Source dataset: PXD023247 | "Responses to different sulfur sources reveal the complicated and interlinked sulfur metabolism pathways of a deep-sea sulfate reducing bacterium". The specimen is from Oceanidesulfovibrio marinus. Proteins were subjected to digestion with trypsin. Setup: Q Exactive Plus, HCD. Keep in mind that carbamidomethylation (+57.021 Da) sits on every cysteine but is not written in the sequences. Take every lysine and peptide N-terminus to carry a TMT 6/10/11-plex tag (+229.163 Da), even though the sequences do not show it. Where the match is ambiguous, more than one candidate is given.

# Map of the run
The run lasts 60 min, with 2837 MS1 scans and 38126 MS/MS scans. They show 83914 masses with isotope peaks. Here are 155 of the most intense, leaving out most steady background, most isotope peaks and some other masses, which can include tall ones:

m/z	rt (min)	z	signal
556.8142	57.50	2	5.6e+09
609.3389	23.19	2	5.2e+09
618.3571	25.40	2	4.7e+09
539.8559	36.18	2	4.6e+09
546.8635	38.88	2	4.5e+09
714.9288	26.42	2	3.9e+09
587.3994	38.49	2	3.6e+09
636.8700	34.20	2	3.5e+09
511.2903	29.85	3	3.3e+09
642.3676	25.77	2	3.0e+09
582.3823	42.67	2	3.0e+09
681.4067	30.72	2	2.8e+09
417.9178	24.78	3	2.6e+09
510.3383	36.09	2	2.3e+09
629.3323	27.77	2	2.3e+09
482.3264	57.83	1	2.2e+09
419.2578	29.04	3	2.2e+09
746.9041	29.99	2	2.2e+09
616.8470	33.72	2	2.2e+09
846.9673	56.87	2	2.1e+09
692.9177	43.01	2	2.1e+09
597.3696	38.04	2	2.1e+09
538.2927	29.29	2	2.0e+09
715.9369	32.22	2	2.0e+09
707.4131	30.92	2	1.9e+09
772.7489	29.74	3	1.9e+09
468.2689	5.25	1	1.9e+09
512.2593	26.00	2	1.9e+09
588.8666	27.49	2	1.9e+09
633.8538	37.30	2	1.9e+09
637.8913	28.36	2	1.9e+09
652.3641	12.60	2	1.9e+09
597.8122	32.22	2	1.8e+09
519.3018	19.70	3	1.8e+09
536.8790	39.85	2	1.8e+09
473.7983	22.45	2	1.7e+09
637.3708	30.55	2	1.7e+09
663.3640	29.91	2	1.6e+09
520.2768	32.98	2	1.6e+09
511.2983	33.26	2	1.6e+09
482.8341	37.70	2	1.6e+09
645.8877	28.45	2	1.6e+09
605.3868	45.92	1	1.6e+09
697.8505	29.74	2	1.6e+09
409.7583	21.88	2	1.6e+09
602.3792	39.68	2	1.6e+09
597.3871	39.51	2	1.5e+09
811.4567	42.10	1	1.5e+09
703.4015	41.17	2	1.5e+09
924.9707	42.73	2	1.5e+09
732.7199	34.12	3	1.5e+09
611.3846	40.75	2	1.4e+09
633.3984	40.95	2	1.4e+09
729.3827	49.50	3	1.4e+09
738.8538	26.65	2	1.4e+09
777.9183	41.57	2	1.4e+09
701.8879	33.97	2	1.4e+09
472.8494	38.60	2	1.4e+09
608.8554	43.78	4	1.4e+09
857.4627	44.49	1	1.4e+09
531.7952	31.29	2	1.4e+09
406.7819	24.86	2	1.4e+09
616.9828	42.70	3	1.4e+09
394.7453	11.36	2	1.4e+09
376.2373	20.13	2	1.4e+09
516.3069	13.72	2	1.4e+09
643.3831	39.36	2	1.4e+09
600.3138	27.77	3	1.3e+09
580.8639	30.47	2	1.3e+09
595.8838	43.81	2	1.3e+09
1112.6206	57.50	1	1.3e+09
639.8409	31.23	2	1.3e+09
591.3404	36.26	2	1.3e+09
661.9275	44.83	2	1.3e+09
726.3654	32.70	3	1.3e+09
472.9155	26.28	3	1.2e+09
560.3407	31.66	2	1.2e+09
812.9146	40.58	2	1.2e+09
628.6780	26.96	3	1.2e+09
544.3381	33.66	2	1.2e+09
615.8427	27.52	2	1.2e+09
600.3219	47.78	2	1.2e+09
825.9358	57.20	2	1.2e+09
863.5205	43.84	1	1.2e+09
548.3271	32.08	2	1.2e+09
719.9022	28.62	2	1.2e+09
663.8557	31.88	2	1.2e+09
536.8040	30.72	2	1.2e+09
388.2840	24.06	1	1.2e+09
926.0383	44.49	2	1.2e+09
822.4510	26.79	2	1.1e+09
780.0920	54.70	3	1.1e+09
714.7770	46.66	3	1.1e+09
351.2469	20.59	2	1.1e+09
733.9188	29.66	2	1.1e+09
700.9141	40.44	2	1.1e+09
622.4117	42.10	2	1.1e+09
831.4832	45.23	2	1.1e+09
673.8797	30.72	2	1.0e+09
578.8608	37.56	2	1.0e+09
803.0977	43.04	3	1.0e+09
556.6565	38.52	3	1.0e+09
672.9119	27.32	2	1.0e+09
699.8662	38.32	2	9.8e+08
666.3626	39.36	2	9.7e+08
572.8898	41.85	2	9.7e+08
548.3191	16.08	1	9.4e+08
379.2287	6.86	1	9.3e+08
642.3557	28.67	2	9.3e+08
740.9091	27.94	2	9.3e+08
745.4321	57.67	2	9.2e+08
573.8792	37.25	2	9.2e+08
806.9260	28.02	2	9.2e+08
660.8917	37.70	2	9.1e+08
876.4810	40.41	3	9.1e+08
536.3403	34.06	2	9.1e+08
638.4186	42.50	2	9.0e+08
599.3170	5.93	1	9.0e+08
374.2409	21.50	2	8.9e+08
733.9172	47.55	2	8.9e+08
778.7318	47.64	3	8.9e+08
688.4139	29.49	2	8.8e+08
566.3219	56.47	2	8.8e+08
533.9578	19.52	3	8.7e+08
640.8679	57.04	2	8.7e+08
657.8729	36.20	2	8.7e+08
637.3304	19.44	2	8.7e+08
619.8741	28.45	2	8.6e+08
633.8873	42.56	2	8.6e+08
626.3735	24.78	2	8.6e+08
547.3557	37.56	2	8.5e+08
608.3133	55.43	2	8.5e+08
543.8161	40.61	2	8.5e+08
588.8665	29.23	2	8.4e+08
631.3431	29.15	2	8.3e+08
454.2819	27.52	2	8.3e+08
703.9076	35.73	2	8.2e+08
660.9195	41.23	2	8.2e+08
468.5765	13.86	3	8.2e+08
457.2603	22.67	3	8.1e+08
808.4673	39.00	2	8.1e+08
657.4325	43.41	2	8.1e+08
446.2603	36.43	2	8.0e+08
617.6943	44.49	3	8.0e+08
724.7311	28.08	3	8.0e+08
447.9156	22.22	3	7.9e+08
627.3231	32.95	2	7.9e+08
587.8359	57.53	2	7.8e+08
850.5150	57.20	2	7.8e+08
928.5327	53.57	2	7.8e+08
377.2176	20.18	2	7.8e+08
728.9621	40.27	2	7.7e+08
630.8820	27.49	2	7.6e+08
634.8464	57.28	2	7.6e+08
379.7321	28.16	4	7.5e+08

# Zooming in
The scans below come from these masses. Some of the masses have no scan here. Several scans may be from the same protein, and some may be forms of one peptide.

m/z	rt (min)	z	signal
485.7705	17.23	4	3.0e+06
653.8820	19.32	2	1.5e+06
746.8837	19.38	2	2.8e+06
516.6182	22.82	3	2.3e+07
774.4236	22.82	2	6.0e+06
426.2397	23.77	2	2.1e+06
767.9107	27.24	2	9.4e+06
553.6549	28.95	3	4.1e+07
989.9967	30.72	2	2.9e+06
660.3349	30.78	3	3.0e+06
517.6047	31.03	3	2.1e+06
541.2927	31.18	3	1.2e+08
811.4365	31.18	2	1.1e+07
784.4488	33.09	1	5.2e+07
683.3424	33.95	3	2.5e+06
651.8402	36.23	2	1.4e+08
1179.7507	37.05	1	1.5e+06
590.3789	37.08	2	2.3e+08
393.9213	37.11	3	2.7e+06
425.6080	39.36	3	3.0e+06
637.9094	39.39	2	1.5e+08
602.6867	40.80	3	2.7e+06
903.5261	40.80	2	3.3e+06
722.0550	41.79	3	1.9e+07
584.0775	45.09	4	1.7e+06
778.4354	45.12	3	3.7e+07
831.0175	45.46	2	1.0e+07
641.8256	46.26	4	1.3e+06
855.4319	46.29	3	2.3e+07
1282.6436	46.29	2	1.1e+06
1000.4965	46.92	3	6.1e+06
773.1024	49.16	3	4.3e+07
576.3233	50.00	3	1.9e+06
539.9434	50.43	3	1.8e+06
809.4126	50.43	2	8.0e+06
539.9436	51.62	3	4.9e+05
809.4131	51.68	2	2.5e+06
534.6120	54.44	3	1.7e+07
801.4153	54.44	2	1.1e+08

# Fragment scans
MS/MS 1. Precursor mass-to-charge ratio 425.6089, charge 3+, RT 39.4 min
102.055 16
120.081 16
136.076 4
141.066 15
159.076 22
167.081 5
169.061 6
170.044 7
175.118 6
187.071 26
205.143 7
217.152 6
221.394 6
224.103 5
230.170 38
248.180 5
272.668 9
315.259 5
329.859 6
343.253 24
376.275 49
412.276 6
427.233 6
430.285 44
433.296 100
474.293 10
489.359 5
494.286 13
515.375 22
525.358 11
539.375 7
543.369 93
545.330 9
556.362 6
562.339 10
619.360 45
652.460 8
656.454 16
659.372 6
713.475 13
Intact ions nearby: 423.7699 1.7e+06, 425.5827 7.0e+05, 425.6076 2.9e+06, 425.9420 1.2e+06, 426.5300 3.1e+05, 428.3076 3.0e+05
Peaks accounted for: [(102.055, "immonium E"), (159.076, "int. GE-CO"), (169.061, "int. GE-H2O"), (187.071, "int. GE"), (217.152, "y2^2+"), (230.170, "cleaved tag"), (272.668, "y3-H2O^2+"), (315.259, "a1"), (343.253, "b1"), (376.275, "y1"), (412.276, "b2-H2O"), (430.285, "b2"), (433.296, "y2"), (515.375, "a3"), (525.358, "b3-H2O"), (543.369, "b3"), (562.339, "y3"), (619.360, "y4"), (656.454, "b4"), (713.475, "b5")]
Sequences that fit:
- LSLIGEGK: 99%

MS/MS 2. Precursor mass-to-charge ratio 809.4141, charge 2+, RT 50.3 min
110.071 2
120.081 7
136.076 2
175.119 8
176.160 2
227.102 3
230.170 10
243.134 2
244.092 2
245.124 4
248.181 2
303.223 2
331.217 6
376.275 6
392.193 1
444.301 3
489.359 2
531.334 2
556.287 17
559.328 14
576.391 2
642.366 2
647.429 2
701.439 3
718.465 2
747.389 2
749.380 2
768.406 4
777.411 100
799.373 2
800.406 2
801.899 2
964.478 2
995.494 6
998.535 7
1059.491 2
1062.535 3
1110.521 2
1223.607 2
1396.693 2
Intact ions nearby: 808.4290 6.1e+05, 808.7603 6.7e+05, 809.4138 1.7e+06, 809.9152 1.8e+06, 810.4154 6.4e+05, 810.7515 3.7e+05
Peaks accounted for: [(120.081, "immonium F"), (175.119, "y1"), (230.170, "cleaved tag"), (244.092, "int. AGD"), (245.124, "y2-NH3"), (303.223, "a1"), (331.217, "b1"), (392.193, "y3-NH3"), (444.301, "b2"), (531.334, "a3"), (556.287, "y4"), (559.328, "b3"), (642.366, "b4-CH4SO"), (777.411, "parent-CH4SO^2+"), (799.373, "y7"), (800.406, "parent-H2O^2+"), (995.494, "y9-CH4SO"), (998.535, "b8-CH4SO"), (1059.491, "y9"), (1062.535, "b8"), (1110.521, "y10-CH4SO"), (1223.607, "y11-CH4SO")]
Sequences that fit:
- TLDM[Oxidation]IAGDFFSR: 99%

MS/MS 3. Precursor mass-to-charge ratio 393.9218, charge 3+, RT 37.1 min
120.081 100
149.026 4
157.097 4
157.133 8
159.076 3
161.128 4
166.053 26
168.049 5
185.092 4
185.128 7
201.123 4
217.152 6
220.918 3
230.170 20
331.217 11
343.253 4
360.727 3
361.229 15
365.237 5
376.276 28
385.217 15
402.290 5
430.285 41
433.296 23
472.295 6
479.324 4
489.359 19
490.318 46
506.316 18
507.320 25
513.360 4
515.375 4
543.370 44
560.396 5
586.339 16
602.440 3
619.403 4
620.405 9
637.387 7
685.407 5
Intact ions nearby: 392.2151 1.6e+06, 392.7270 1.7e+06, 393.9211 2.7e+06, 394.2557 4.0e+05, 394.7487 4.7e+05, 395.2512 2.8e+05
Peaks accounted for: [(120.081, "immonium F"), (217.152, "y2^2+"), (230.170, "cleaved tag"), (331.217, "b1"), (376.276, "y1"), (402.290, "a2"), (430.285, "b2"), (433.296, "y2"), (490.318, "y3"), (515.375, "a3"), (543.370, "b3"), (637.387, "y4")]
Sequences that fit:
- TVLFGGK: 99%

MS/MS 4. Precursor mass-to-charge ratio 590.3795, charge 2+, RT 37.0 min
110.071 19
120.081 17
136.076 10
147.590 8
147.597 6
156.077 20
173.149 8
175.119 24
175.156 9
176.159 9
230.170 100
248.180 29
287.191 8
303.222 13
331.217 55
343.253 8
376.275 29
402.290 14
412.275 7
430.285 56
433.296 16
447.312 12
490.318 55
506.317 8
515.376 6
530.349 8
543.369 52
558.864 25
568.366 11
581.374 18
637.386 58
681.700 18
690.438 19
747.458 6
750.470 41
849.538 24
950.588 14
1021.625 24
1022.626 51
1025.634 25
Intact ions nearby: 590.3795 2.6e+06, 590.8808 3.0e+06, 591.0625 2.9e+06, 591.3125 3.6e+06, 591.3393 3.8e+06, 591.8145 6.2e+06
The same neutral mass as scan 3, in a different charge state and at about the same time. The peaks in common include that scan's b1, b2, b3, y1, y2, y3 and y4.
Peaks accounted for: [(120.081, "immonium F"), (230.170, "cleaved tag"), (303.222, "a1"), (331.217, "b1"), (376.275, "y1"), (402.290, "a2"), (412.275, "b2-H2O"), (430.285, "b2"), (433.296, "y2"), (490.318, "y3"), (515.376, "a3"), (543.369, "b3"), (581.374, "parent-H2O^2+"), (637.386, "y4"), (690.438, "b4"), (747.458, "b5"), (750.470, "y5"), (849.538, "y6")]
Sequences that fit:
- TVLFGGK: 99%

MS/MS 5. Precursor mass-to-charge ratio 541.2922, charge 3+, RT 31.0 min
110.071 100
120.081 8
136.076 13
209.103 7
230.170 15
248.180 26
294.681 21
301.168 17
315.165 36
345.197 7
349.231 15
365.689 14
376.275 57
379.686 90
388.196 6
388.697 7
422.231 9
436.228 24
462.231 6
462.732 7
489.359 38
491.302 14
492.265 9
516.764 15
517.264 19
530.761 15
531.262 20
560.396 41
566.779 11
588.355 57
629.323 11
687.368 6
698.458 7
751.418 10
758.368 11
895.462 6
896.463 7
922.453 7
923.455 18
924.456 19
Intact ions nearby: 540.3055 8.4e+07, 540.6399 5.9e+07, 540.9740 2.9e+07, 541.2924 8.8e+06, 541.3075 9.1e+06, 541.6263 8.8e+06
Peaks accounted for: [(110.071, "immonium H"), (120.081, "immonium F"), (136.076, "immonium Y"), (230.170, "cleaved tag"), (294.681, "y3^2+"), (315.165, "b3^2+"), (345.197, "b1"), (376.275, "y1"), (379.686, "b4^2+"), (436.228, "b5^2+"), (491.302, "y2"), (492.265, "b2"), (588.355, "y3"), (629.323, "b3"), (751.418, "y4"), (758.368, "b4")]
Sequences that fit:
- DFHELYPDK: 99%

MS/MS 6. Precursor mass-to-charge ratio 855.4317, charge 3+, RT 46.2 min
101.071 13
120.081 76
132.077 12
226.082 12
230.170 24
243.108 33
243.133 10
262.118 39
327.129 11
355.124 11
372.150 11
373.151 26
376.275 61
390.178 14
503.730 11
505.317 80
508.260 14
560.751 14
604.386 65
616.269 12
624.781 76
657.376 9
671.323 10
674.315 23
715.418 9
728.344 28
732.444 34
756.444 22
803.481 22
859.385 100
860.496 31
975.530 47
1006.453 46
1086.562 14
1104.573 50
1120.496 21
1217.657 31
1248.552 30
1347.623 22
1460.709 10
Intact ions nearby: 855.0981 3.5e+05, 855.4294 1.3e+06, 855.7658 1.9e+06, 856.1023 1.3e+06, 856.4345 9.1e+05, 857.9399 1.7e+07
Peaks accounted for: [(101.071, "immonium Q"), (120.081, "immonium F"), (230.170, "cleaved tag"), (243.108, "int. NQ"), (243.133, "int. IE"), (262.118, "int. FN"), (372.150, "int. N[Deamidated]GAQ"), (376.275, "y1"), (390.178, "int. FNQ"), (505.317, "y2"), (508.260, "b2"), (604.386, "y3"), (671.323, "b3"), (715.418, "y4-NH3"), (728.344, "b4"), (732.444, "y4"), (803.481, "y5"), (859.385, "b5"), (860.496, "y6"), (975.530, "y7"), (1006.453, "b6"), (1086.562, "y8-H2O"), (1104.573, "y8"), (1120.496, "b7"), (1217.657, "y9"), (1248.552, "b8"), (1347.623, "b9"), (1460.709, "b10")]
Sequences that fit:
- YDYGMFNQVIEN[Deamidated]GAQVEK: 99%

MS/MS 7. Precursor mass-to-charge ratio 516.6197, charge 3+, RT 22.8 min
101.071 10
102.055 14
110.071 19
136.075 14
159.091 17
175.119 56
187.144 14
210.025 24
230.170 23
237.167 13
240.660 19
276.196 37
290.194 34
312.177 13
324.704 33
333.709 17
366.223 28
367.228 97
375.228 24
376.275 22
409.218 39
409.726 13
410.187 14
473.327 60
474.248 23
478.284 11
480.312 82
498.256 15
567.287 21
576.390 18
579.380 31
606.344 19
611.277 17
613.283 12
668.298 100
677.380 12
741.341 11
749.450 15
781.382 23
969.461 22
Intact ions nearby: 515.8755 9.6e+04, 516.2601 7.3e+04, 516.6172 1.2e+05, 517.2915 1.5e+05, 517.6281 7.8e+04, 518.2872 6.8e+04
Peaks accounted for: [(110.071, "immonium H"), (136.075, "immonium Y"), (175.119, "y1"), (230.170, "cleaved tag"), (240.660, "b2^2+"), (290.194, "b3^2+"), (324.704, "b4-H2O^2+"), (333.709, "b4^2+"), (367.228, "b1"), (375.228, "b5-H2O^2+"), (409.218, "y3"), (480.312, "b2"), (579.380, "b3"), (611.277, "y5"), (668.298, "y6"), (749.450, "b5-H2O"), (781.382, "y7"), (969.461, "y9")]
Sequences that fit:
- HIVSTLGSDYAR: 99%

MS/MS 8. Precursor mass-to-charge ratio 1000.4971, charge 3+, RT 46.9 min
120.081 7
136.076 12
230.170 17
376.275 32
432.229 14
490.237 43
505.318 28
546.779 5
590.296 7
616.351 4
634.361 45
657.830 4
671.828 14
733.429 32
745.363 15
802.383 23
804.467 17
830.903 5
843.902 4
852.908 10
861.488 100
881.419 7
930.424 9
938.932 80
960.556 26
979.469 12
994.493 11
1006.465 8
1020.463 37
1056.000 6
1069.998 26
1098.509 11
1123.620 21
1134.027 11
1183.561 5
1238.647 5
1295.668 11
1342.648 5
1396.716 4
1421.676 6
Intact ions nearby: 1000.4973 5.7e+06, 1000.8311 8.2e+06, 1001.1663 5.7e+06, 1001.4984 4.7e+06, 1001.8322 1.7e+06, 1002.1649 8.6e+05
Peaks accounted for: [(120.081, "immonium F"), (136.076, "immonium Y"), (230.170, "cleaved tag"), (376.275, "y1"), (432.229, "b2"), (490.237, "b6^2+"), (505.318, "y2"), (546.779, "b7^2+"), (590.296, "b8^2+"), (616.351, "y3-H2O"), (634.361, "y3"), (671.828, "b9^2+"), (733.429, "y4"), (745.363, "b10^2+"), (802.383, "b11^2+"), (804.467, "y5"), (843.902, "b12-H2O^2+"), (852.908, "b12^2+"), (861.488, "y6"), (881.419, "b13^2+"), (930.424, "b14-NH3^2+"), (938.932, "b14^2+"), (960.556, "y7"), (979.469, "b6"), (994.493, "parent-H2O^3+"), (1020.463, "b15^2+"), (1069.998, "b16^2+"), (1098.509, "b17^2+"), (1123.620, "y8"), (1134.027, "b18^2+"), (1183.561, "b19^2+"), (1238.647, "y9"), (1295.668, "y10"), (1342.648, "b9"), (1396.716, "y11")]
Sequences that fit:
- SDREFDLSYFNTGDYVGAVEEK: 99%

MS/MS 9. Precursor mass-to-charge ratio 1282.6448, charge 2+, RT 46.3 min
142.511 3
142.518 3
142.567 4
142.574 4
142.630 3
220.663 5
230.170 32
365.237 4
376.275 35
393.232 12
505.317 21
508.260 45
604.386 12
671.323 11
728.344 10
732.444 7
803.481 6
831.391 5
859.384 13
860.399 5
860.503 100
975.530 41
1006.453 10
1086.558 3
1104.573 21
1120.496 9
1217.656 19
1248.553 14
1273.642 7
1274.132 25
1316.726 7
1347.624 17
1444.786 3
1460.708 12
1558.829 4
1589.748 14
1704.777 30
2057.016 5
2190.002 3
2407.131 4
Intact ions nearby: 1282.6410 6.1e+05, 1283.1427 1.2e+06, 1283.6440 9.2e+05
The same neutral mass as scan 6, at another charge and at about the same time. Recurring here: that scan's y2, y3, y4, y5, y6, y7, y8 and y9.
Peaks accounted for: [(230.170, "cleaved tag"), (365.237, "a1"), (376.275, "y1"), (393.232, "b1"), (505.317, "y2"), (508.260, "b2"), (604.386, "y3"), (671.323, "b3"), (728.344, "b4"), (732.444, "y4"), (803.481, "y5"), (831.391, "a5"), (859.384, "b5"), (860.503, "y6"), (975.530, "y7"), (1006.453, "b6"), (1086.558, "y8-H2O"), (1104.573, "y8"), (1120.496, "b7"), (1217.656, "y9"), (1248.553, "b8"), (1273.642, "parent-H2O^2+"), (1274.132, "parent-NH3^2+"), (1316.726, "y10"), (1347.624, "b9"), (1444.786, "y11"), (1460.708, "b10"), (1558.829, "y12"), (1589.748, "b11"), (1704.777, "b12"), (2057.016, "y16")]
Sequences that fit:
- YDYGMFNQVIEN[Deamidated]GAQVEK: 99%

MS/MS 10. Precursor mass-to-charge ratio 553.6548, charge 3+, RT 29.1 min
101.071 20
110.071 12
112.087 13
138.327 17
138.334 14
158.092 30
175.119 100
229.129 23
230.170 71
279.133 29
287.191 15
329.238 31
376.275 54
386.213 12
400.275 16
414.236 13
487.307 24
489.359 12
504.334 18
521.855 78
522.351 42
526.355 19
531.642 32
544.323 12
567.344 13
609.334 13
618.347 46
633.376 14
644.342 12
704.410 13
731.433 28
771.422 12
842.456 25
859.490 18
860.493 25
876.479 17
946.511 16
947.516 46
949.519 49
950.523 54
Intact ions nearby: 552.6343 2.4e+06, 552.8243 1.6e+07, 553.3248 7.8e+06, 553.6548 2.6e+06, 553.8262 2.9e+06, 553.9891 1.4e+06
Peaks accounted for: [(101.071, "immonium Q"), (230.170, "cleaved tag"), (376.275, "y1"), (487.307, "y2-NH3"), (504.334, "y2"), (633.376, "y3"), (704.410, "y4"), (771.422, "b5"), (842.456, "b6")]
Sequences that fit:
- QNVEAALAEQK: 90%

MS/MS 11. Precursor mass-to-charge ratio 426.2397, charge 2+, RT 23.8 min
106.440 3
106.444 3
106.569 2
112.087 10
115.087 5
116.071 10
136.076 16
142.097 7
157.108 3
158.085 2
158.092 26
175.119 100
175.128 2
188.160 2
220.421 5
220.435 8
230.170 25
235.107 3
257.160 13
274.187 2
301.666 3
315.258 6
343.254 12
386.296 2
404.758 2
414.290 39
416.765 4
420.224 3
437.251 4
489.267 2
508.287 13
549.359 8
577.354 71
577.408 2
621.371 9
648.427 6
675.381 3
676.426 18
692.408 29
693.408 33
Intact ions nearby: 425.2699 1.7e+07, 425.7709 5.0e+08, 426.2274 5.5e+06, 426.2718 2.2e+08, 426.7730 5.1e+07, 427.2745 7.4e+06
Peaks accounted for: none made
Sequences that fit: no peptide assigned

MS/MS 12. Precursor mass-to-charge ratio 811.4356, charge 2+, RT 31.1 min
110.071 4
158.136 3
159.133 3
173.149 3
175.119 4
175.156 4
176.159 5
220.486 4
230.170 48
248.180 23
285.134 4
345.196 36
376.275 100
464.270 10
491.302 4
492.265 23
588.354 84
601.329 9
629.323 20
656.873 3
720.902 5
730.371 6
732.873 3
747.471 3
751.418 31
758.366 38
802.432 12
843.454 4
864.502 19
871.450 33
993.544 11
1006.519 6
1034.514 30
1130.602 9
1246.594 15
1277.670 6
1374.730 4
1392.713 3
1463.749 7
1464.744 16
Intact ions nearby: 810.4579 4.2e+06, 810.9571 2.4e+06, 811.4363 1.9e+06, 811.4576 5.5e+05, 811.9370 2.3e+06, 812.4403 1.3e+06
Same neutral mass as scan 5, in a different charge state and at about the same time. Shared peaks include that scan's b1, b2, b3, b4, y1, y2, y3 and y4.
Peaks accounted for: [(110.071, "immonium H"), (230.170, "cleaved tag"), (285.134, "int. FH"), (345.196, "b1"), (376.275, "y1"), (464.270, "a2"), (491.302, "y2"), (492.265, "b2"), (588.354, "y3"), (601.329, "a3"), (629.323, "b3"), (730.371, "a4"), (751.418, "y4"), (758.366, "b4"), (802.432, "parent-H2O^2+"), (843.454, "a5"), (864.502, "y5"), (871.450, "b5"), (993.544, "y6"), (1006.519, "a6"), (1034.514, "b6"), (1130.602, "y7"), (1246.594, "b8"), (1277.670, "y8")]
Sequences that fit:
- DFHELYPDK: 99%

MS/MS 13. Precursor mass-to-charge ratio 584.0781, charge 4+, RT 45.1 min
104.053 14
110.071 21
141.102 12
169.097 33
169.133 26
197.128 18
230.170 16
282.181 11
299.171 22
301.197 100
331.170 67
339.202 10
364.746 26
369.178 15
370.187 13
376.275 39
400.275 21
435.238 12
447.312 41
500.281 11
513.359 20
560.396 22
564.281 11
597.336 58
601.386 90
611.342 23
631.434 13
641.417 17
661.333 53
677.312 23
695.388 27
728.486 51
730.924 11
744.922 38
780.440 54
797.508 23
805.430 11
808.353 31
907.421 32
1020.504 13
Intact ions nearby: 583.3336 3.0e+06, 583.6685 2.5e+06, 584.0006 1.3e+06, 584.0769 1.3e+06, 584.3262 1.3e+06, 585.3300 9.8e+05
Peaks accounted for: [(104.053, "immonium M"), (110.071, "immonium H"), (230.170, "cleaved tag"), (282.181, "int. AIP"), (299.171, "y5-CH4SO^2+"), (331.170, "y5^2+"), (339.202, "int. PAVA"), (400.275, "b2"), (435.238, "y3"), (500.281, "y4-CH4SO"), (513.359, "b3"), (564.281, "y4"), (597.336, "y5-CH4SO"), (611.342, "b9^2+"), (641.417, "b4"), (661.333, "y5"), (695.388, "b11^2+"), (744.922, "b12^2+"), (780.440, "b13^2+")]
Sequences that fit:
- VAIQLNDTHPAVAIPELM[Oxidation]R: 99%

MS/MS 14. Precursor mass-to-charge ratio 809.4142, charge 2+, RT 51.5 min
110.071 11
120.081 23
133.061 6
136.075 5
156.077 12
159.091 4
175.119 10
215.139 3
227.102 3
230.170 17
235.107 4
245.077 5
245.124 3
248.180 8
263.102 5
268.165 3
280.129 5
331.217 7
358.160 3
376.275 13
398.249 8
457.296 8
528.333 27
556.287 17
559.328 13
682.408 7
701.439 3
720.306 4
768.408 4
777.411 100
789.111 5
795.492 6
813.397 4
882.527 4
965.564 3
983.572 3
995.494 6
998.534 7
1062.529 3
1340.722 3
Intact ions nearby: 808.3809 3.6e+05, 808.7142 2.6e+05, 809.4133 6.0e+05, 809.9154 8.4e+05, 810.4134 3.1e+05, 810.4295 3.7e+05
The same precursor as scan 2. The peaks in common include scan 2's b1, b3, b8, y1 and y4.
Peaks accounted for: [(120.081, "immonium F"), (175.119, "y1"), (230.170, "cleaved tag"), (245.124, "y2-NH3"), (331.217, "b1"), (556.287, "y4"), (559.328, "b3"), (777.411, "parent-CH4SO^2+"), (995.494, "y9-CH4SO"), (998.534, "b8-CH4SO"), (1062.529, "b8")]
Sequences that fit:
- TLDM[Oxidation]IAGDFFSR: 90%

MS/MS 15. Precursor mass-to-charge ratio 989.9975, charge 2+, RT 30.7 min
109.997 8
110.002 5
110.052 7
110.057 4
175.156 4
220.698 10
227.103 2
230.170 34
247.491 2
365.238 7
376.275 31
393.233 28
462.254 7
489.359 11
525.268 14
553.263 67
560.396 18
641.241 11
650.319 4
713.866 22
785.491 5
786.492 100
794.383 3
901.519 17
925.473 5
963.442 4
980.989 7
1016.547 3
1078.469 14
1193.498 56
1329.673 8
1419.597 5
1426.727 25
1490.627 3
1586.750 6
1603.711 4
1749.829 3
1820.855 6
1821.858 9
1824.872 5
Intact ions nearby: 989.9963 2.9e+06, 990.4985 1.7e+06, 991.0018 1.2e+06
Peaks accounted for: [(227.103, "int. PE"), (230.170, "cleaved tag"), (365.238, "a1"), (376.275, "y1"), (393.233, "b1"), (489.359, "y2"), (525.268, "a2"), (553.263, "b2"), (560.396, "y3"), (641.241, "int. PPSEDD"), (650.319, "b3"), (713.866, "y11^2+"), (786.492, "y5"), (901.519, "y6"), (963.442, "b6"), (980.989, "parent-H2O^2+"), (1016.547, "y7"), (1078.469, "b7"), (1193.498, "b8"), (1329.673, "y10"), (1419.597, "b10"), (1426.727, "y11"), (1490.627, "b11"), (1586.750, "y12"), (1603.711, "b12")]
Sequences that fit:
- YCPPSEDDPEALK: 99%

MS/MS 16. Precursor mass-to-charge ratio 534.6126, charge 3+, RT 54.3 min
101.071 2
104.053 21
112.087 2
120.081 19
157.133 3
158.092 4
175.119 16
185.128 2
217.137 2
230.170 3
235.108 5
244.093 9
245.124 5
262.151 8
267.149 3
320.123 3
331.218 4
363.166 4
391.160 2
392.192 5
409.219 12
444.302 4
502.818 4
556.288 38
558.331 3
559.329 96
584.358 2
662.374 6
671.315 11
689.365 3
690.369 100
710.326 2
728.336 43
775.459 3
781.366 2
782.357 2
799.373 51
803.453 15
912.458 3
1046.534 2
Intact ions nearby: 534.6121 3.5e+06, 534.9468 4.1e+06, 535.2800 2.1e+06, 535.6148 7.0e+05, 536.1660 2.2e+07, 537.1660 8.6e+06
Against scan 2, the neutral mass is about 16.00 Da lighter. Shared peaks include that scan's b1, b2, b3, y1, y4 and y7. Moved by the same mass: scan 2's b8 to 1046.534.
Peaks accounted for: [(104.053, "immonium M"), (112.087, "immonium R-NH3"), (120.081, "immonium F"), (157.133, "int. IA-CO"), (158.092, "y1-NH3"), (175.119, "y1"), (185.128, "int. IA"), (230.170, "cleaved tag"), (235.108, "int. FS"), (244.093, "int. AGD"), (245.124, "y2-NH3"), (262.151, "y2"), (320.123, "int. GDF"), (331.218, "b1"), (391.160, "int. AGDF"), (392.192, "y3-NH3"), (409.219, "y3"), (444.302, "b2"), (556.288, "y4"), (559.329, "b3"), (662.374, "a4"), (671.315, "y5"), (690.369, "b4"), (710.326, "y6-H2O"), (728.336, "y6"), (775.459, "a5"), (781.366, "y7-H2O"), (799.373, "y7"), (803.453, "b5"), (912.458, "y8"), (1046.534, "b8")]
Sequences that fit:
- TLDMIAGDFFSR: 99%

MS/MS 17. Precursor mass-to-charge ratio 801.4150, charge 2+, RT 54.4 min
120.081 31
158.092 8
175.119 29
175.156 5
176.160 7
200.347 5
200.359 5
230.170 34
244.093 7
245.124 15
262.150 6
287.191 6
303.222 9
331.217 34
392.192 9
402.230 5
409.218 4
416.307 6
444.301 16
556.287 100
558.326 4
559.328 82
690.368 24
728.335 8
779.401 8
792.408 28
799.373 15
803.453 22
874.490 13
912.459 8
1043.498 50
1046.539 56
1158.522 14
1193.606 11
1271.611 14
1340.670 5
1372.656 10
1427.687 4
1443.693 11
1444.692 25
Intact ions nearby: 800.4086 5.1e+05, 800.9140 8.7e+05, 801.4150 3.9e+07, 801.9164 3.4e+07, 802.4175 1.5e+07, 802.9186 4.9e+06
Same neutral mass as scan 16, at another charge and at about the same time. Shared peaks include that scan's b8, y1, y2, y3, y4, y6, y7 and y8.
Peaks accounted for: [(120.081, "immonium F"), (158.092, "y1-NH3"), (175.119, "y1"), (230.170, "cleaved tag"), (244.093, "int. AGD"), (245.124, "y2-NH3"), (262.150, "y2"), (303.222, "a1"), (331.217, "b1"), (392.192, "y3-NH3"), (409.218, "y3"), (416.307, "a2"), (444.301, "b2"), (556.287, "y4"), (559.328, "b3"), (690.368, "b4"), (728.335, "y6"), (792.408, "parent-H2O^2+"), (799.373, "y7"), (803.453, "b5"), (874.490, "b6"), (912.459, "y8"), (1043.498, "y9"), (1046.539, "b8"), (1158.522, "y10"), (1193.606, "b9"), (1271.611, "y11"), (1340.670, "b10")]
Sequences that fit:
- TLDMIAGDFFSR: 99%

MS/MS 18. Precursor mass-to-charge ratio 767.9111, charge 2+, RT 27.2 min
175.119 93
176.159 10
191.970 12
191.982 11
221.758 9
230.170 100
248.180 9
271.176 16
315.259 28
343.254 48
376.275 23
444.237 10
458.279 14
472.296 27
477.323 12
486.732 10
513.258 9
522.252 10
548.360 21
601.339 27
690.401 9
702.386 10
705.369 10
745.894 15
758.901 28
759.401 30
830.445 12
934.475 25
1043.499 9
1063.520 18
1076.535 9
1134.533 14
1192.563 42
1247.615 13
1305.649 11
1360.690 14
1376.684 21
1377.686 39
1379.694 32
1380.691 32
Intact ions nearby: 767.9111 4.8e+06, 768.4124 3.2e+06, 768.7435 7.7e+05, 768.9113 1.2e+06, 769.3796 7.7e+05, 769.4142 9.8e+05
Peaks accounted for: [(175.119, "y1"), (230.170, "cleaved tag"), (271.176, "y2-NH3"), (315.259, "a1"), (343.254, "b1"), (472.296, "b2"), (601.339, "b3"), (702.386, "b4"), (705.369, "y6"), (758.901, "parent-H2O^2+"), (759.401, "parent-NH3^2+"), (830.445, "b5"), (934.475, "y8"), (1063.520, "y9"), (1134.533, "b8"), (1192.563, "y10"), (1247.615, "b9"), (1360.690, "b10")]
Sequences that fit:
- IEETQGCSIIR: 99%

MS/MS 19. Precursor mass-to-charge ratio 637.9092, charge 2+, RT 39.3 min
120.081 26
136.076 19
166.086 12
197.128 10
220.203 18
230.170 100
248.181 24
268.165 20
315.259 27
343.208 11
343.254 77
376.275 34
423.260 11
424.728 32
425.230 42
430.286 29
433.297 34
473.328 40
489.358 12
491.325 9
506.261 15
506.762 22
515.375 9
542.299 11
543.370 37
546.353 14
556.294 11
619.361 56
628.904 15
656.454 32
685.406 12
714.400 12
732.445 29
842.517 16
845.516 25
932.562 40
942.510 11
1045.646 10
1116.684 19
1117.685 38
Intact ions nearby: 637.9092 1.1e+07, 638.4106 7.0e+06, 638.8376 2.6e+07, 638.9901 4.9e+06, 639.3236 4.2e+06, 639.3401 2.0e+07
Same neutral mass as scan 1, in a different charge state and at about the same time. Recurring here: that scan's b1, b2, b3, b4, y1, y2 and y4.
Peaks accounted for: [(230.170, "cleaved tag"), (315.259, "a1"), (343.254, "b1"), (376.275, "y1"), (430.286, "b2"), (433.297, "y2"), (515.375, "a3"), (543.370, "b3"), (619.361, "y4"), (628.904, "parent-H2O^2+"), (656.454, "b4"), (732.445, "y5"), (842.517, "b6"), (932.562, "y7")]
Sequences that fit:
- LSLIGEGK: 99%

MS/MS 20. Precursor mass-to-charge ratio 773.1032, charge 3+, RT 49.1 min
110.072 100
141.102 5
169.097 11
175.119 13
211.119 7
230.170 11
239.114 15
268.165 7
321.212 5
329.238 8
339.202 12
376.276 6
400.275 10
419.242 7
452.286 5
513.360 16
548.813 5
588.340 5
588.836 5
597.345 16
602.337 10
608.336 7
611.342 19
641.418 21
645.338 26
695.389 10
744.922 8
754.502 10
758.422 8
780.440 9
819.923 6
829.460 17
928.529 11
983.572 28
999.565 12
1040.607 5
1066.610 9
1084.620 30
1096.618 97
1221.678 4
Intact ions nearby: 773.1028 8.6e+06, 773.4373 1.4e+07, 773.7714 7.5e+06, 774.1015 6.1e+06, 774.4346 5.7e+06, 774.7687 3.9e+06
Against scan 13, the neutral mass is about 16.00 Da lighter. Recurring here: that scan's b2, b3, b4, b9^2+, b11^2+, b12^2+ and b13^2+. Moved by the same mass: that scan's y3 to 419.242, y5 to 645.338.
Peaks accounted for: [(110.072, "immonium H"), (141.102, "int. PA-CO"), (169.097, "int. PA"), (175.119, "y1"), (211.119, "int. TH-CO"), (230.170, "cleaved tag"), (239.114, "int. TH"), (268.165, "int. PAV"), (329.238, "b1"), (339.202, "int. PAVA"), (400.275, "b2"), (419.242, "y3"), (452.286, "int. PAVAI"), (513.360, "b3"), (548.813, "y10^2+"), (602.337, "b9-H2O^2+"), (608.336, "y11-H2O^2+"), (611.342, "b9^2+"), (641.418, "b4"), (645.338, "y5"), (695.389, "b11^2+"), (744.922, "b12^2+"), (754.502, "b5"), (758.422, "y6"), (780.440, "b13^2+"), (829.460, "y7"), (928.529, "y8"), (983.572, "b7"), (999.565, "y9"), (1066.610, "b8-H2O"), (1084.620, "b8"), (1096.618, "y10"), (1221.678, "b9")]
Sequences that fit:
- VAIQLNDTHPAVAIPELMR: 99%

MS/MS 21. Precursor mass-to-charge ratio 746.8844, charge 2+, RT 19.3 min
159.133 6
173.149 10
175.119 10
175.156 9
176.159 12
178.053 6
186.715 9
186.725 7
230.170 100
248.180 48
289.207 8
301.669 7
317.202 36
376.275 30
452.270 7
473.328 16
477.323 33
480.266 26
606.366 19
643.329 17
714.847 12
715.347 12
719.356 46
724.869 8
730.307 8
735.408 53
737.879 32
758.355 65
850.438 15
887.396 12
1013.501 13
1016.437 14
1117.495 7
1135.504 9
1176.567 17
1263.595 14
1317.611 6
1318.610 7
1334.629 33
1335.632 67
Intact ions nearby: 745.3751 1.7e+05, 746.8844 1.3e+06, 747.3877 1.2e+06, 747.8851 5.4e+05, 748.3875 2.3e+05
Peaks accounted for: [(230.170, "cleaved tag"), (289.207, "a1"), (317.202, "b1"), (376.275, "y1"), (452.270, "a2"), (477.323, "y2"), (480.266, "b2"), (606.366, "y3"), (643.329, "b3"), (735.408, "y4"), (737.879, "parent-H2O^2+"), (758.355, "b4"), (850.438, "y5"), (887.396, "b5"), (1013.501, "y6"), (1016.437, "b6"), (1117.495, "b7"), (1176.567, "y7")]
Sequences that fit:
- SYYDEETK: 99%

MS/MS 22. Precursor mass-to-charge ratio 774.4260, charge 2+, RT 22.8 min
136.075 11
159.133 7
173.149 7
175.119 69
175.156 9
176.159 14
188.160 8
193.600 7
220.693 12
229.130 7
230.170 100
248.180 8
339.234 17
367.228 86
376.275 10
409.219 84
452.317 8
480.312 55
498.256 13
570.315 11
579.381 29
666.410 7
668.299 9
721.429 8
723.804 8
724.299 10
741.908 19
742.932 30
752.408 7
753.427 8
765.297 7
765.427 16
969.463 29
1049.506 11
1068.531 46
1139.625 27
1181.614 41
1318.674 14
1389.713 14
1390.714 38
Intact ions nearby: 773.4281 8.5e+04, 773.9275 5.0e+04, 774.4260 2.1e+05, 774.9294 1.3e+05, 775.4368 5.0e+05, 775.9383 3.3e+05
The same neutral mass as scan 7, in a different charge state and at about the same time. Shared peaks include that scan's b1, b2, b3, y1, y3, y6 and y9.
Peaks accounted for: [(136.075, "immonium Y"), (175.119, "y1"), (229.130, "y2-NH3"), (230.170, "cleaved tag"), (339.234, "a1"), (367.228, "b1"), (409.219, "y3"), (452.317, "a2"), (480.312, "b2"), (570.315, "b9^2+"), (579.381, "b3"), (666.410, "b4"), (668.299, "y6"), (969.463, "y9"), (1068.531, "y10"), (1139.625, "b9"), (1181.614, "y11")]
Sequences that fit:
- HIVSTLGSDYAR: 99%

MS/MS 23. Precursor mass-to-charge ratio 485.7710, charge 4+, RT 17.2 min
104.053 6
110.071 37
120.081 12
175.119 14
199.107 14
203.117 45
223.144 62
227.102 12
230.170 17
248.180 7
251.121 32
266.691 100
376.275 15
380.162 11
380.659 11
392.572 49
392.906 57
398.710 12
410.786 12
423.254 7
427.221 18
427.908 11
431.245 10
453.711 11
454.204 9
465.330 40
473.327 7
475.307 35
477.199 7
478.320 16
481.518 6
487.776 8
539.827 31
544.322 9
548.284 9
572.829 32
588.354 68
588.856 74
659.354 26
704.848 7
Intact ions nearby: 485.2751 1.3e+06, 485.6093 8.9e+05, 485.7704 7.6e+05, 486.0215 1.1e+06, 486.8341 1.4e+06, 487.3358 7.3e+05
Peaks accounted for: [(110.071, "immonium H"), (175.119, "y1"), (230.170, "cleaved tag"), (266.691, "y2^2+"), (398.710, "b5^2+"), (423.254, "y5^2+"), (427.221, "b6^2+"), (427.908, "y9^3+"), (431.245, "b2"), (487.776, "y6^2+"), (548.284, "b8^2+"), (572.829, "y8^2+"), (659.354, "b4"), (704.848, "b11^2+")]
Sequences that fit:
- NSIDHGIETPDKR: 99%

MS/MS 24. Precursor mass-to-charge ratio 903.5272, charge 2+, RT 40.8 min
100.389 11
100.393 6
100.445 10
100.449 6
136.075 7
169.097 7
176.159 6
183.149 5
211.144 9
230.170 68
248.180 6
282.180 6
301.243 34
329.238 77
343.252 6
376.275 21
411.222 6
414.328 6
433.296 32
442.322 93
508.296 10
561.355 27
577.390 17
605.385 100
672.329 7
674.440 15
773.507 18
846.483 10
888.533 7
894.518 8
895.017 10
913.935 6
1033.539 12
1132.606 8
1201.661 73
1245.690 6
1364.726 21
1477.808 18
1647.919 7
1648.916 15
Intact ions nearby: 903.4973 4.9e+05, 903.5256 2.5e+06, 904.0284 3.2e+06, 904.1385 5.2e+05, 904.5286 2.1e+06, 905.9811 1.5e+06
Peaks accounted for: [(136.075, "immonium Y"), (230.170, "cleaved tag"), (301.243, "a1"), (329.238, "b1"), (376.275, "y1"), (414.328, "a2"), (433.296, "y2"), (442.322, "b2"), (561.355, "y3"), (577.390, "a3"), (605.385, "b3"), (674.440, "y4"), (773.507, "y5"), (888.533, "y6"), (894.518, "parent-H2O^2+"), (895.017, "parent-NH3^2+"), (1033.539, "b7"), (1132.606, "b8"), (1201.661, "y9"), (1245.690, "b9"), (1364.726, "y10"), (1477.808, "y11")]
Sequences that fit:
- VLYPSEDVIQGK: 99%

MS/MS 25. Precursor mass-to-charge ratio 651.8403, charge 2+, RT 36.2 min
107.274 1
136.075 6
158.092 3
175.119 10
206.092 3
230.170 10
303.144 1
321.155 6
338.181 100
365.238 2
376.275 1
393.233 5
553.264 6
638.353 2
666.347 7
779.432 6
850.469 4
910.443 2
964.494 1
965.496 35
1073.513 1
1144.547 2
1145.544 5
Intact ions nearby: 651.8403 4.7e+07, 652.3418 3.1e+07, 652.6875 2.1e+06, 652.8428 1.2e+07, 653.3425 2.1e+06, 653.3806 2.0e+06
Peaks accounted for: [(136.075, "immonium Y"), (158.092, "y1-NH3"), (175.119, "y1"), (230.170, "cleaved tag"), (321.155, "y2-NH3"), (338.181, "y2"), (365.238, "a1"), (393.233, "b1"), (553.264, "b2"), (638.353, "a3"), (666.347, "b3"), (779.432, "b4"), (850.469, "b5"), (910.443, "y7"), (965.496, "b6")]
Sequences that fit:
- YCLLADYR: 99%

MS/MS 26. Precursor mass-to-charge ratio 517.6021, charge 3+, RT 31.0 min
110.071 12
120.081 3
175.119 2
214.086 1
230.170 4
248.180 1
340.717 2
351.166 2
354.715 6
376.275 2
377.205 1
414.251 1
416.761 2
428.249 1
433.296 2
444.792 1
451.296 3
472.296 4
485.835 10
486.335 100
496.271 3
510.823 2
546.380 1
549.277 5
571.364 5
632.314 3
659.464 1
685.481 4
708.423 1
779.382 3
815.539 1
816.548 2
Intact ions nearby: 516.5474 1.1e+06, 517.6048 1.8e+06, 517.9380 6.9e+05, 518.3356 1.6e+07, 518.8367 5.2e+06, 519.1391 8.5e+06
Peaks accounted for: [(110.071, "immonium H"), (120.081, "immonium F"), (175.119, "y1"), (230.170, "cleaved tag"), (354.715, "b4^2+"), (428.249, "b5^2+"), (472.296, "b2"), (496.271, "parent-CH4SO^3+"), (549.277, "y4"), (571.364, "b3"), (632.314, "y5-CH4SO"), (708.423, "b4"), (779.382, "y6-CH4SO")]
Sequences that fit:
- LEVHFM[Oxidation]PNYR: 90%

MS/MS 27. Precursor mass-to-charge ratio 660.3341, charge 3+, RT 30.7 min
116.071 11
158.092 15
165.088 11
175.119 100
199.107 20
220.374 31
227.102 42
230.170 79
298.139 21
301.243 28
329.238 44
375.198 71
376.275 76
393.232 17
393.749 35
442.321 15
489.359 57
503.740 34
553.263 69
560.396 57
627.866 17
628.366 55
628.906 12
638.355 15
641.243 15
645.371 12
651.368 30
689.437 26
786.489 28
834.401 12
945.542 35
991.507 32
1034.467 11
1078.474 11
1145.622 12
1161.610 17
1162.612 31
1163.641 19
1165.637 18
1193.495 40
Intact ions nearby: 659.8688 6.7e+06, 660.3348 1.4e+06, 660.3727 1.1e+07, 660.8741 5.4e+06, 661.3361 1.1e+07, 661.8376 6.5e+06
Same neutral mass as scan 15, at another charge and at about the same time. Recurring here: scan 15's b1, b2, b7, b8, y1, y2, y3 and y5.
Peaks accounted for: [(230.170, "cleaved tag"), (298.139, "int. PEA"), (376.275, "y1"), (393.232, "b1"), (393.749, "y5^2+"), (489.359, "y2"), (553.263, "b2"), (560.396, "y3"), (641.243, "int. PPSEDD"), (689.437, "y4"), (786.489, "y5"), (834.401, "b5"), (1078.474, "b7"), (1193.495, "b8")]
Sequences that fit:
- YCPPSEDDPEALK: 99%

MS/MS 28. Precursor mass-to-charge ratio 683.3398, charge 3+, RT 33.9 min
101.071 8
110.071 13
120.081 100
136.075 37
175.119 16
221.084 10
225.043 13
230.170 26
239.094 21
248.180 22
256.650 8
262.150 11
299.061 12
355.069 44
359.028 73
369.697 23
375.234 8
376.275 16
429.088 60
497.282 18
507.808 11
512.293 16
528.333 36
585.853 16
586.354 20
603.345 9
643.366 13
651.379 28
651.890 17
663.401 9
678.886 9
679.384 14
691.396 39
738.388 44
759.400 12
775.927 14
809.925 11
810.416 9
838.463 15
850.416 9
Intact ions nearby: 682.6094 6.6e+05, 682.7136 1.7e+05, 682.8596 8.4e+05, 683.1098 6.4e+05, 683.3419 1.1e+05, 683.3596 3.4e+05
Peaks accounted for: [(101.071, "immonium Q"), (110.071, "immonium H"), (120.081, "immonium F"), (136.075, "immonium Y"), (175.119, "y1"), (230.170, "cleaved tag"), (256.650, "y4^2+"), (262.150, "y2"), (369.697, "y6^2+"), (375.234, "y3"), (512.293, "y4"), (528.333, "b3"), (663.401, "a4"), (691.396, "b4"), (738.388, "y6"), (838.463, "b5")]
Sequences that fit:
- LANYFQDNDPEHLSR: 99%

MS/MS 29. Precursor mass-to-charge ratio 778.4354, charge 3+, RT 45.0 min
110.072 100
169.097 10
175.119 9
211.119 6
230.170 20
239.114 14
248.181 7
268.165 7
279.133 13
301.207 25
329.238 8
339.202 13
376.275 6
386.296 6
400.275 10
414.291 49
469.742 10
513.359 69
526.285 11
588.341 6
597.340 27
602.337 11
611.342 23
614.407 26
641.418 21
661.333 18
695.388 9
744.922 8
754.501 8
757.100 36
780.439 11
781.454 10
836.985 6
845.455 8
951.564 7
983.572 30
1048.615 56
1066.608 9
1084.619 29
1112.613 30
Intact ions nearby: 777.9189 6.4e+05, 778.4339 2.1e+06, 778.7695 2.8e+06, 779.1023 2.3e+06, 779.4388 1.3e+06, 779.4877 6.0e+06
The same neutral mass as scan 13, in a different charge state and at about the same time. The peaks in common include that scan's b2, b3, b4, b9^2+, b11^2+, b12^2+, b13^2+ and y5.
Peaks accounted for: [(110.072, "immonium H"), (169.097, "int. PA"), (175.119, "y1"), (211.119, "int. TH-CO"), (230.170, "cleaved tag"), (239.114, "int. TH"), (268.165, "int. PAV"), (329.238, "b1"), (339.202, "int. PAVA"), (400.275, "b2"), (513.359, "b3"), (602.337, "b9-H2O^2+"), (611.342, "b9^2+"), (641.418, "b4"), (661.333, "y5"), (695.388, "b11^2+"), (744.922, "b12^2+"), (754.501, "b5"), (757.100, "parent-CH4SO^3+"), (780.439, "b13^2+"), (781.454, "y7-CH4SO"), (836.985, "b14^2+"), (845.455, "y7"), (951.564, "y9-CH4SO"), (983.572, "b7"), (1048.615, "y10-CH4SO"), (1066.608, "b8-H2O"), (1084.619, "b8"), (1112.613, "y10")]
Sequences that fit:
- VAIQLNDTHPAVAIPELM[Oxidation]R: 99%

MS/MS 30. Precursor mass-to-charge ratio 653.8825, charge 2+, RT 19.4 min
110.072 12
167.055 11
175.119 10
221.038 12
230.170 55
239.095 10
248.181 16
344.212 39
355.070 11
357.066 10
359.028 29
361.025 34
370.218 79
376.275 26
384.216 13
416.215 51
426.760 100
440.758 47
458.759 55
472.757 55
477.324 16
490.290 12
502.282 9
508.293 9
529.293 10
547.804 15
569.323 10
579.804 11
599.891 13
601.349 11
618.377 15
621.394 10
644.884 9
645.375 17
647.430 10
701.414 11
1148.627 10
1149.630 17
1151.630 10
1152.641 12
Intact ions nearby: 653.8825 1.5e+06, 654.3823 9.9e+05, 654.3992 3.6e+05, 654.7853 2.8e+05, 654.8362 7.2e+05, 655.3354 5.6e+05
Peaks accounted for: [(230.170, "cleaved tag"), (344.212, "b1"), (376.275, "y1"), (477.324, "y2"), (529.293, "b3"), (645.375, "parent-NH3^2+"), (647.430, "y4")]
Sequences that fit:
- NGQMAVTK: 99%

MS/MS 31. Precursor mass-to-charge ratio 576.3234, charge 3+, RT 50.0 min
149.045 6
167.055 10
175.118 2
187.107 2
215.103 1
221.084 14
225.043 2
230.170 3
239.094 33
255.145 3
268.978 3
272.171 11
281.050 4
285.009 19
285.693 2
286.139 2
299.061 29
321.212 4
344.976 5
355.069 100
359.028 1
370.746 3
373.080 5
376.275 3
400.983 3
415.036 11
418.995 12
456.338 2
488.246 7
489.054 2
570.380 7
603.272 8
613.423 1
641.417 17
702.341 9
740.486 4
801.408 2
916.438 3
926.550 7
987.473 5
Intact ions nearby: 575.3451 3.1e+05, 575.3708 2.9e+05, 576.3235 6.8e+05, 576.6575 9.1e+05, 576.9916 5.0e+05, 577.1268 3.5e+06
Peaks accounted for: [(175.118, "y1"), (230.170, "cleaved tag"), (255.145, "y2-NH3"), (272.171, "y2"), (286.139, "int. VAD"), (456.338, "b2"), (488.246, "y4"), (570.380, "b3"), (603.272, "y5"), (613.423, "a4"), (641.417, "b4"), (702.341, "y6"), (740.486, "b5"), (801.408, "y7"), (916.438, "y8"), (926.550, "b7"), (987.473, "y9")]
Sequences that fit:
- LINAVADVVN[Deamidated]SEPR: 99%

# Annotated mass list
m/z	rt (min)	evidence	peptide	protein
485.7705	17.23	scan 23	NSIDHGIETPDKR	Chemotaxis protein CheA (A0A6P1ZIY3)
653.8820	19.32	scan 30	NGQMAVTK	Chemotaxis protein CheA (A0A6P1ZIY3)
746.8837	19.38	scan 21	SYYDEETK	Alpha-1,4 glucan phosphorylase (A0A6P1ZKK9)
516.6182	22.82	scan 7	HIVSTLGSDYAR	Alpha-1,4 glucan phosphorylase (A0A6P1ZKK9)
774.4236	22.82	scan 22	HIVSTLGSDYAR	Alpha-1,4 glucan phosphorylase (A0A6P1ZKK9)
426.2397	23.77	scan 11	unknown	-
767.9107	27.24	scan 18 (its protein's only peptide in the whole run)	IEETQGCSIIR	Transcriptional regulator (A0A6P1ZJ02) (rests on one peptide)
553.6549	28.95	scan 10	QNVEAALAEQK	Chemotaxis protein CheA (A0A6P1ZIY3)
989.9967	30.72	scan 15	YCPPSEDDPEALK	Alpha-1,4 glucan phosphorylase (A0A6P1ZKK9)
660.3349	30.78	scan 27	YCPPSEDDPEALK	Alpha-1,4 glucan phosphorylase (A0A6P1ZKK9)
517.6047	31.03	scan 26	LEVHFM[Oxidation]PNYR	Alpha-1,4 glucan phosphorylase (A0A6P1ZKK9)
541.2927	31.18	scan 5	DFHELYPDK	Alpha-1,4 glucan phosphorylase (A0A6P1ZKK9)
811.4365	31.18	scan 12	DFHELYPDK	Alpha-1,4 glucan phosphorylase (A0A6P1ZKK9)
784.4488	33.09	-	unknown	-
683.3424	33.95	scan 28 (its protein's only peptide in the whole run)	LANYFQDNDPEHLSR	Uncharacterized protein (A0ABX6NHM4) (rests on one peptide)
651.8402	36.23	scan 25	YCLLADYR	Alpha-1,4 glucan phosphorylase (A0A6P1ZKK9)
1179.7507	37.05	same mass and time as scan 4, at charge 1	TVLFGGK	Alpha-1,4 glucan phosphorylase (A0A6P1ZKK9)
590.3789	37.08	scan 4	TVLFGGK	Alpha-1,4 glucan phosphorylase (A0A6P1ZKK9)
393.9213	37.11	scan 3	TVLFGGK	Alpha-1,4 glucan phosphorylase (A0A6P1ZKK9)
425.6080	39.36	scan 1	LSLIGEGK	Alpha-1,4 glucan phosphorylase (A0A6P1ZKK9)
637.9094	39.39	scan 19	LSLIGEGK	Alpha-1,4 glucan phosphorylase (A0A6P1ZKK9)
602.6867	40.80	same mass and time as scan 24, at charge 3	VLYPSEDVIQGK	Alpha-1,4 glucan phosphorylase (A0A6P1ZKK9)
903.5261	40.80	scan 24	VLYPSEDVIQGK	Alpha-1,4 glucan phosphorylase (A0A6P1ZKK9)
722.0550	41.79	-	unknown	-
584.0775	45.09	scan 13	VAIQLNDTHPAVAIPELM[Oxidation]R	Alpha-1,4 glucan phosphorylase (A0A6P1ZKK9)
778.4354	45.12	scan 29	VAIQLNDTHPAVAIPELM[Oxidation]R	Alpha-1,4 glucan phosphorylase (A0A6P1ZKK9)
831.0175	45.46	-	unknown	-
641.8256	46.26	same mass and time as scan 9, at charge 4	YDYGMFNQVIEN[Deamidated]GAQVEK	Alpha-1,4 glucan phosphorylase (A0A6P1ZKK9)
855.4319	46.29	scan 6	YDYGMFNQVIEN[Deamidated]GAQVEK	Alpha-1,4 glucan phosphorylase (A0A6P1ZKK9)
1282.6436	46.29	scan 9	YDYGMFNQVIEN[Deamidated]GAQVEK	Alpha-1,4 glucan phosphorylase (A0A6P1ZKK9)
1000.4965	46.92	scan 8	SDREFDLSYFNTGDYVGAVEEK	Alpha-1,4 glucan phosphorylase (A0A6P1ZKK9)
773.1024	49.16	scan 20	VAIQLNDTHPAVAIPELMR	Alpha-1,4 glucan phosphorylase (A0A6P1ZKK9)
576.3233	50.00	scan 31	LINAVADVVN[Deamidated]SEPR	Alpha-1,4 glucan phosphorylase (A0A6P1ZKK9)
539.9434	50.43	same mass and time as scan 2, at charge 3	TLDM[Oxidation]IAGDFFSR	Alpha-1,4 glucan phosphorylase (A0A6P1ZKK9)
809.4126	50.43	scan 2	TLDM[Oxidation]IAGDFFSR	Alpha-1,4 glucan phosphorylase (A0A6P1ZKK9)
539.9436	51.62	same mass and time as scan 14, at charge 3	TLDM[Oxidation]IAGDFFSR	Alpha-1,4 glucan phosphorylase (A0A6P1ZKK9)
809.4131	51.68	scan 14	TLDM[Oxidation]IAGDFFSR	Alpha-1,4 glucan phosphorylase (A0A6P1ZKK9)
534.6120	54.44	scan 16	TLDMIAGDFFSR	Alpha-1,4 glucan phosphorylase (A0A6P1ZKK9)
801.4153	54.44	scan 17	TLDMIAGDFFSR	Alpha-1,4 glucan phosphorylase (A0A6P1ZKK9)

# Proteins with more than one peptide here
- Scans 1, 2, 3, 4, 5, 6, 7, 8, 9, 12, 13, 14, 15, 16, 17, 19, 20, 21, 22, 24, 25, 26, 27, 29 and 31: 14 peptides of Alpha-1,4 glucan phosphorylase (DQK91_00720, A0A6P1ZKK9). These scans cover residues 25-37, 43-54, 82-89, 170-187, 262-283, 292-303, 339-357, 439-446, 481-489, 614-620, 634-647, 652-661, 753-764 and 784-791 of its 843 residues.
- Scans 10, 23 and 30: 3 peptides of Chemotaxis protein CheA (DQK91_07225, A0A6P1ZIY3). These scans cover residues 77-84, 292-302 and 436-448 of its 720 residues.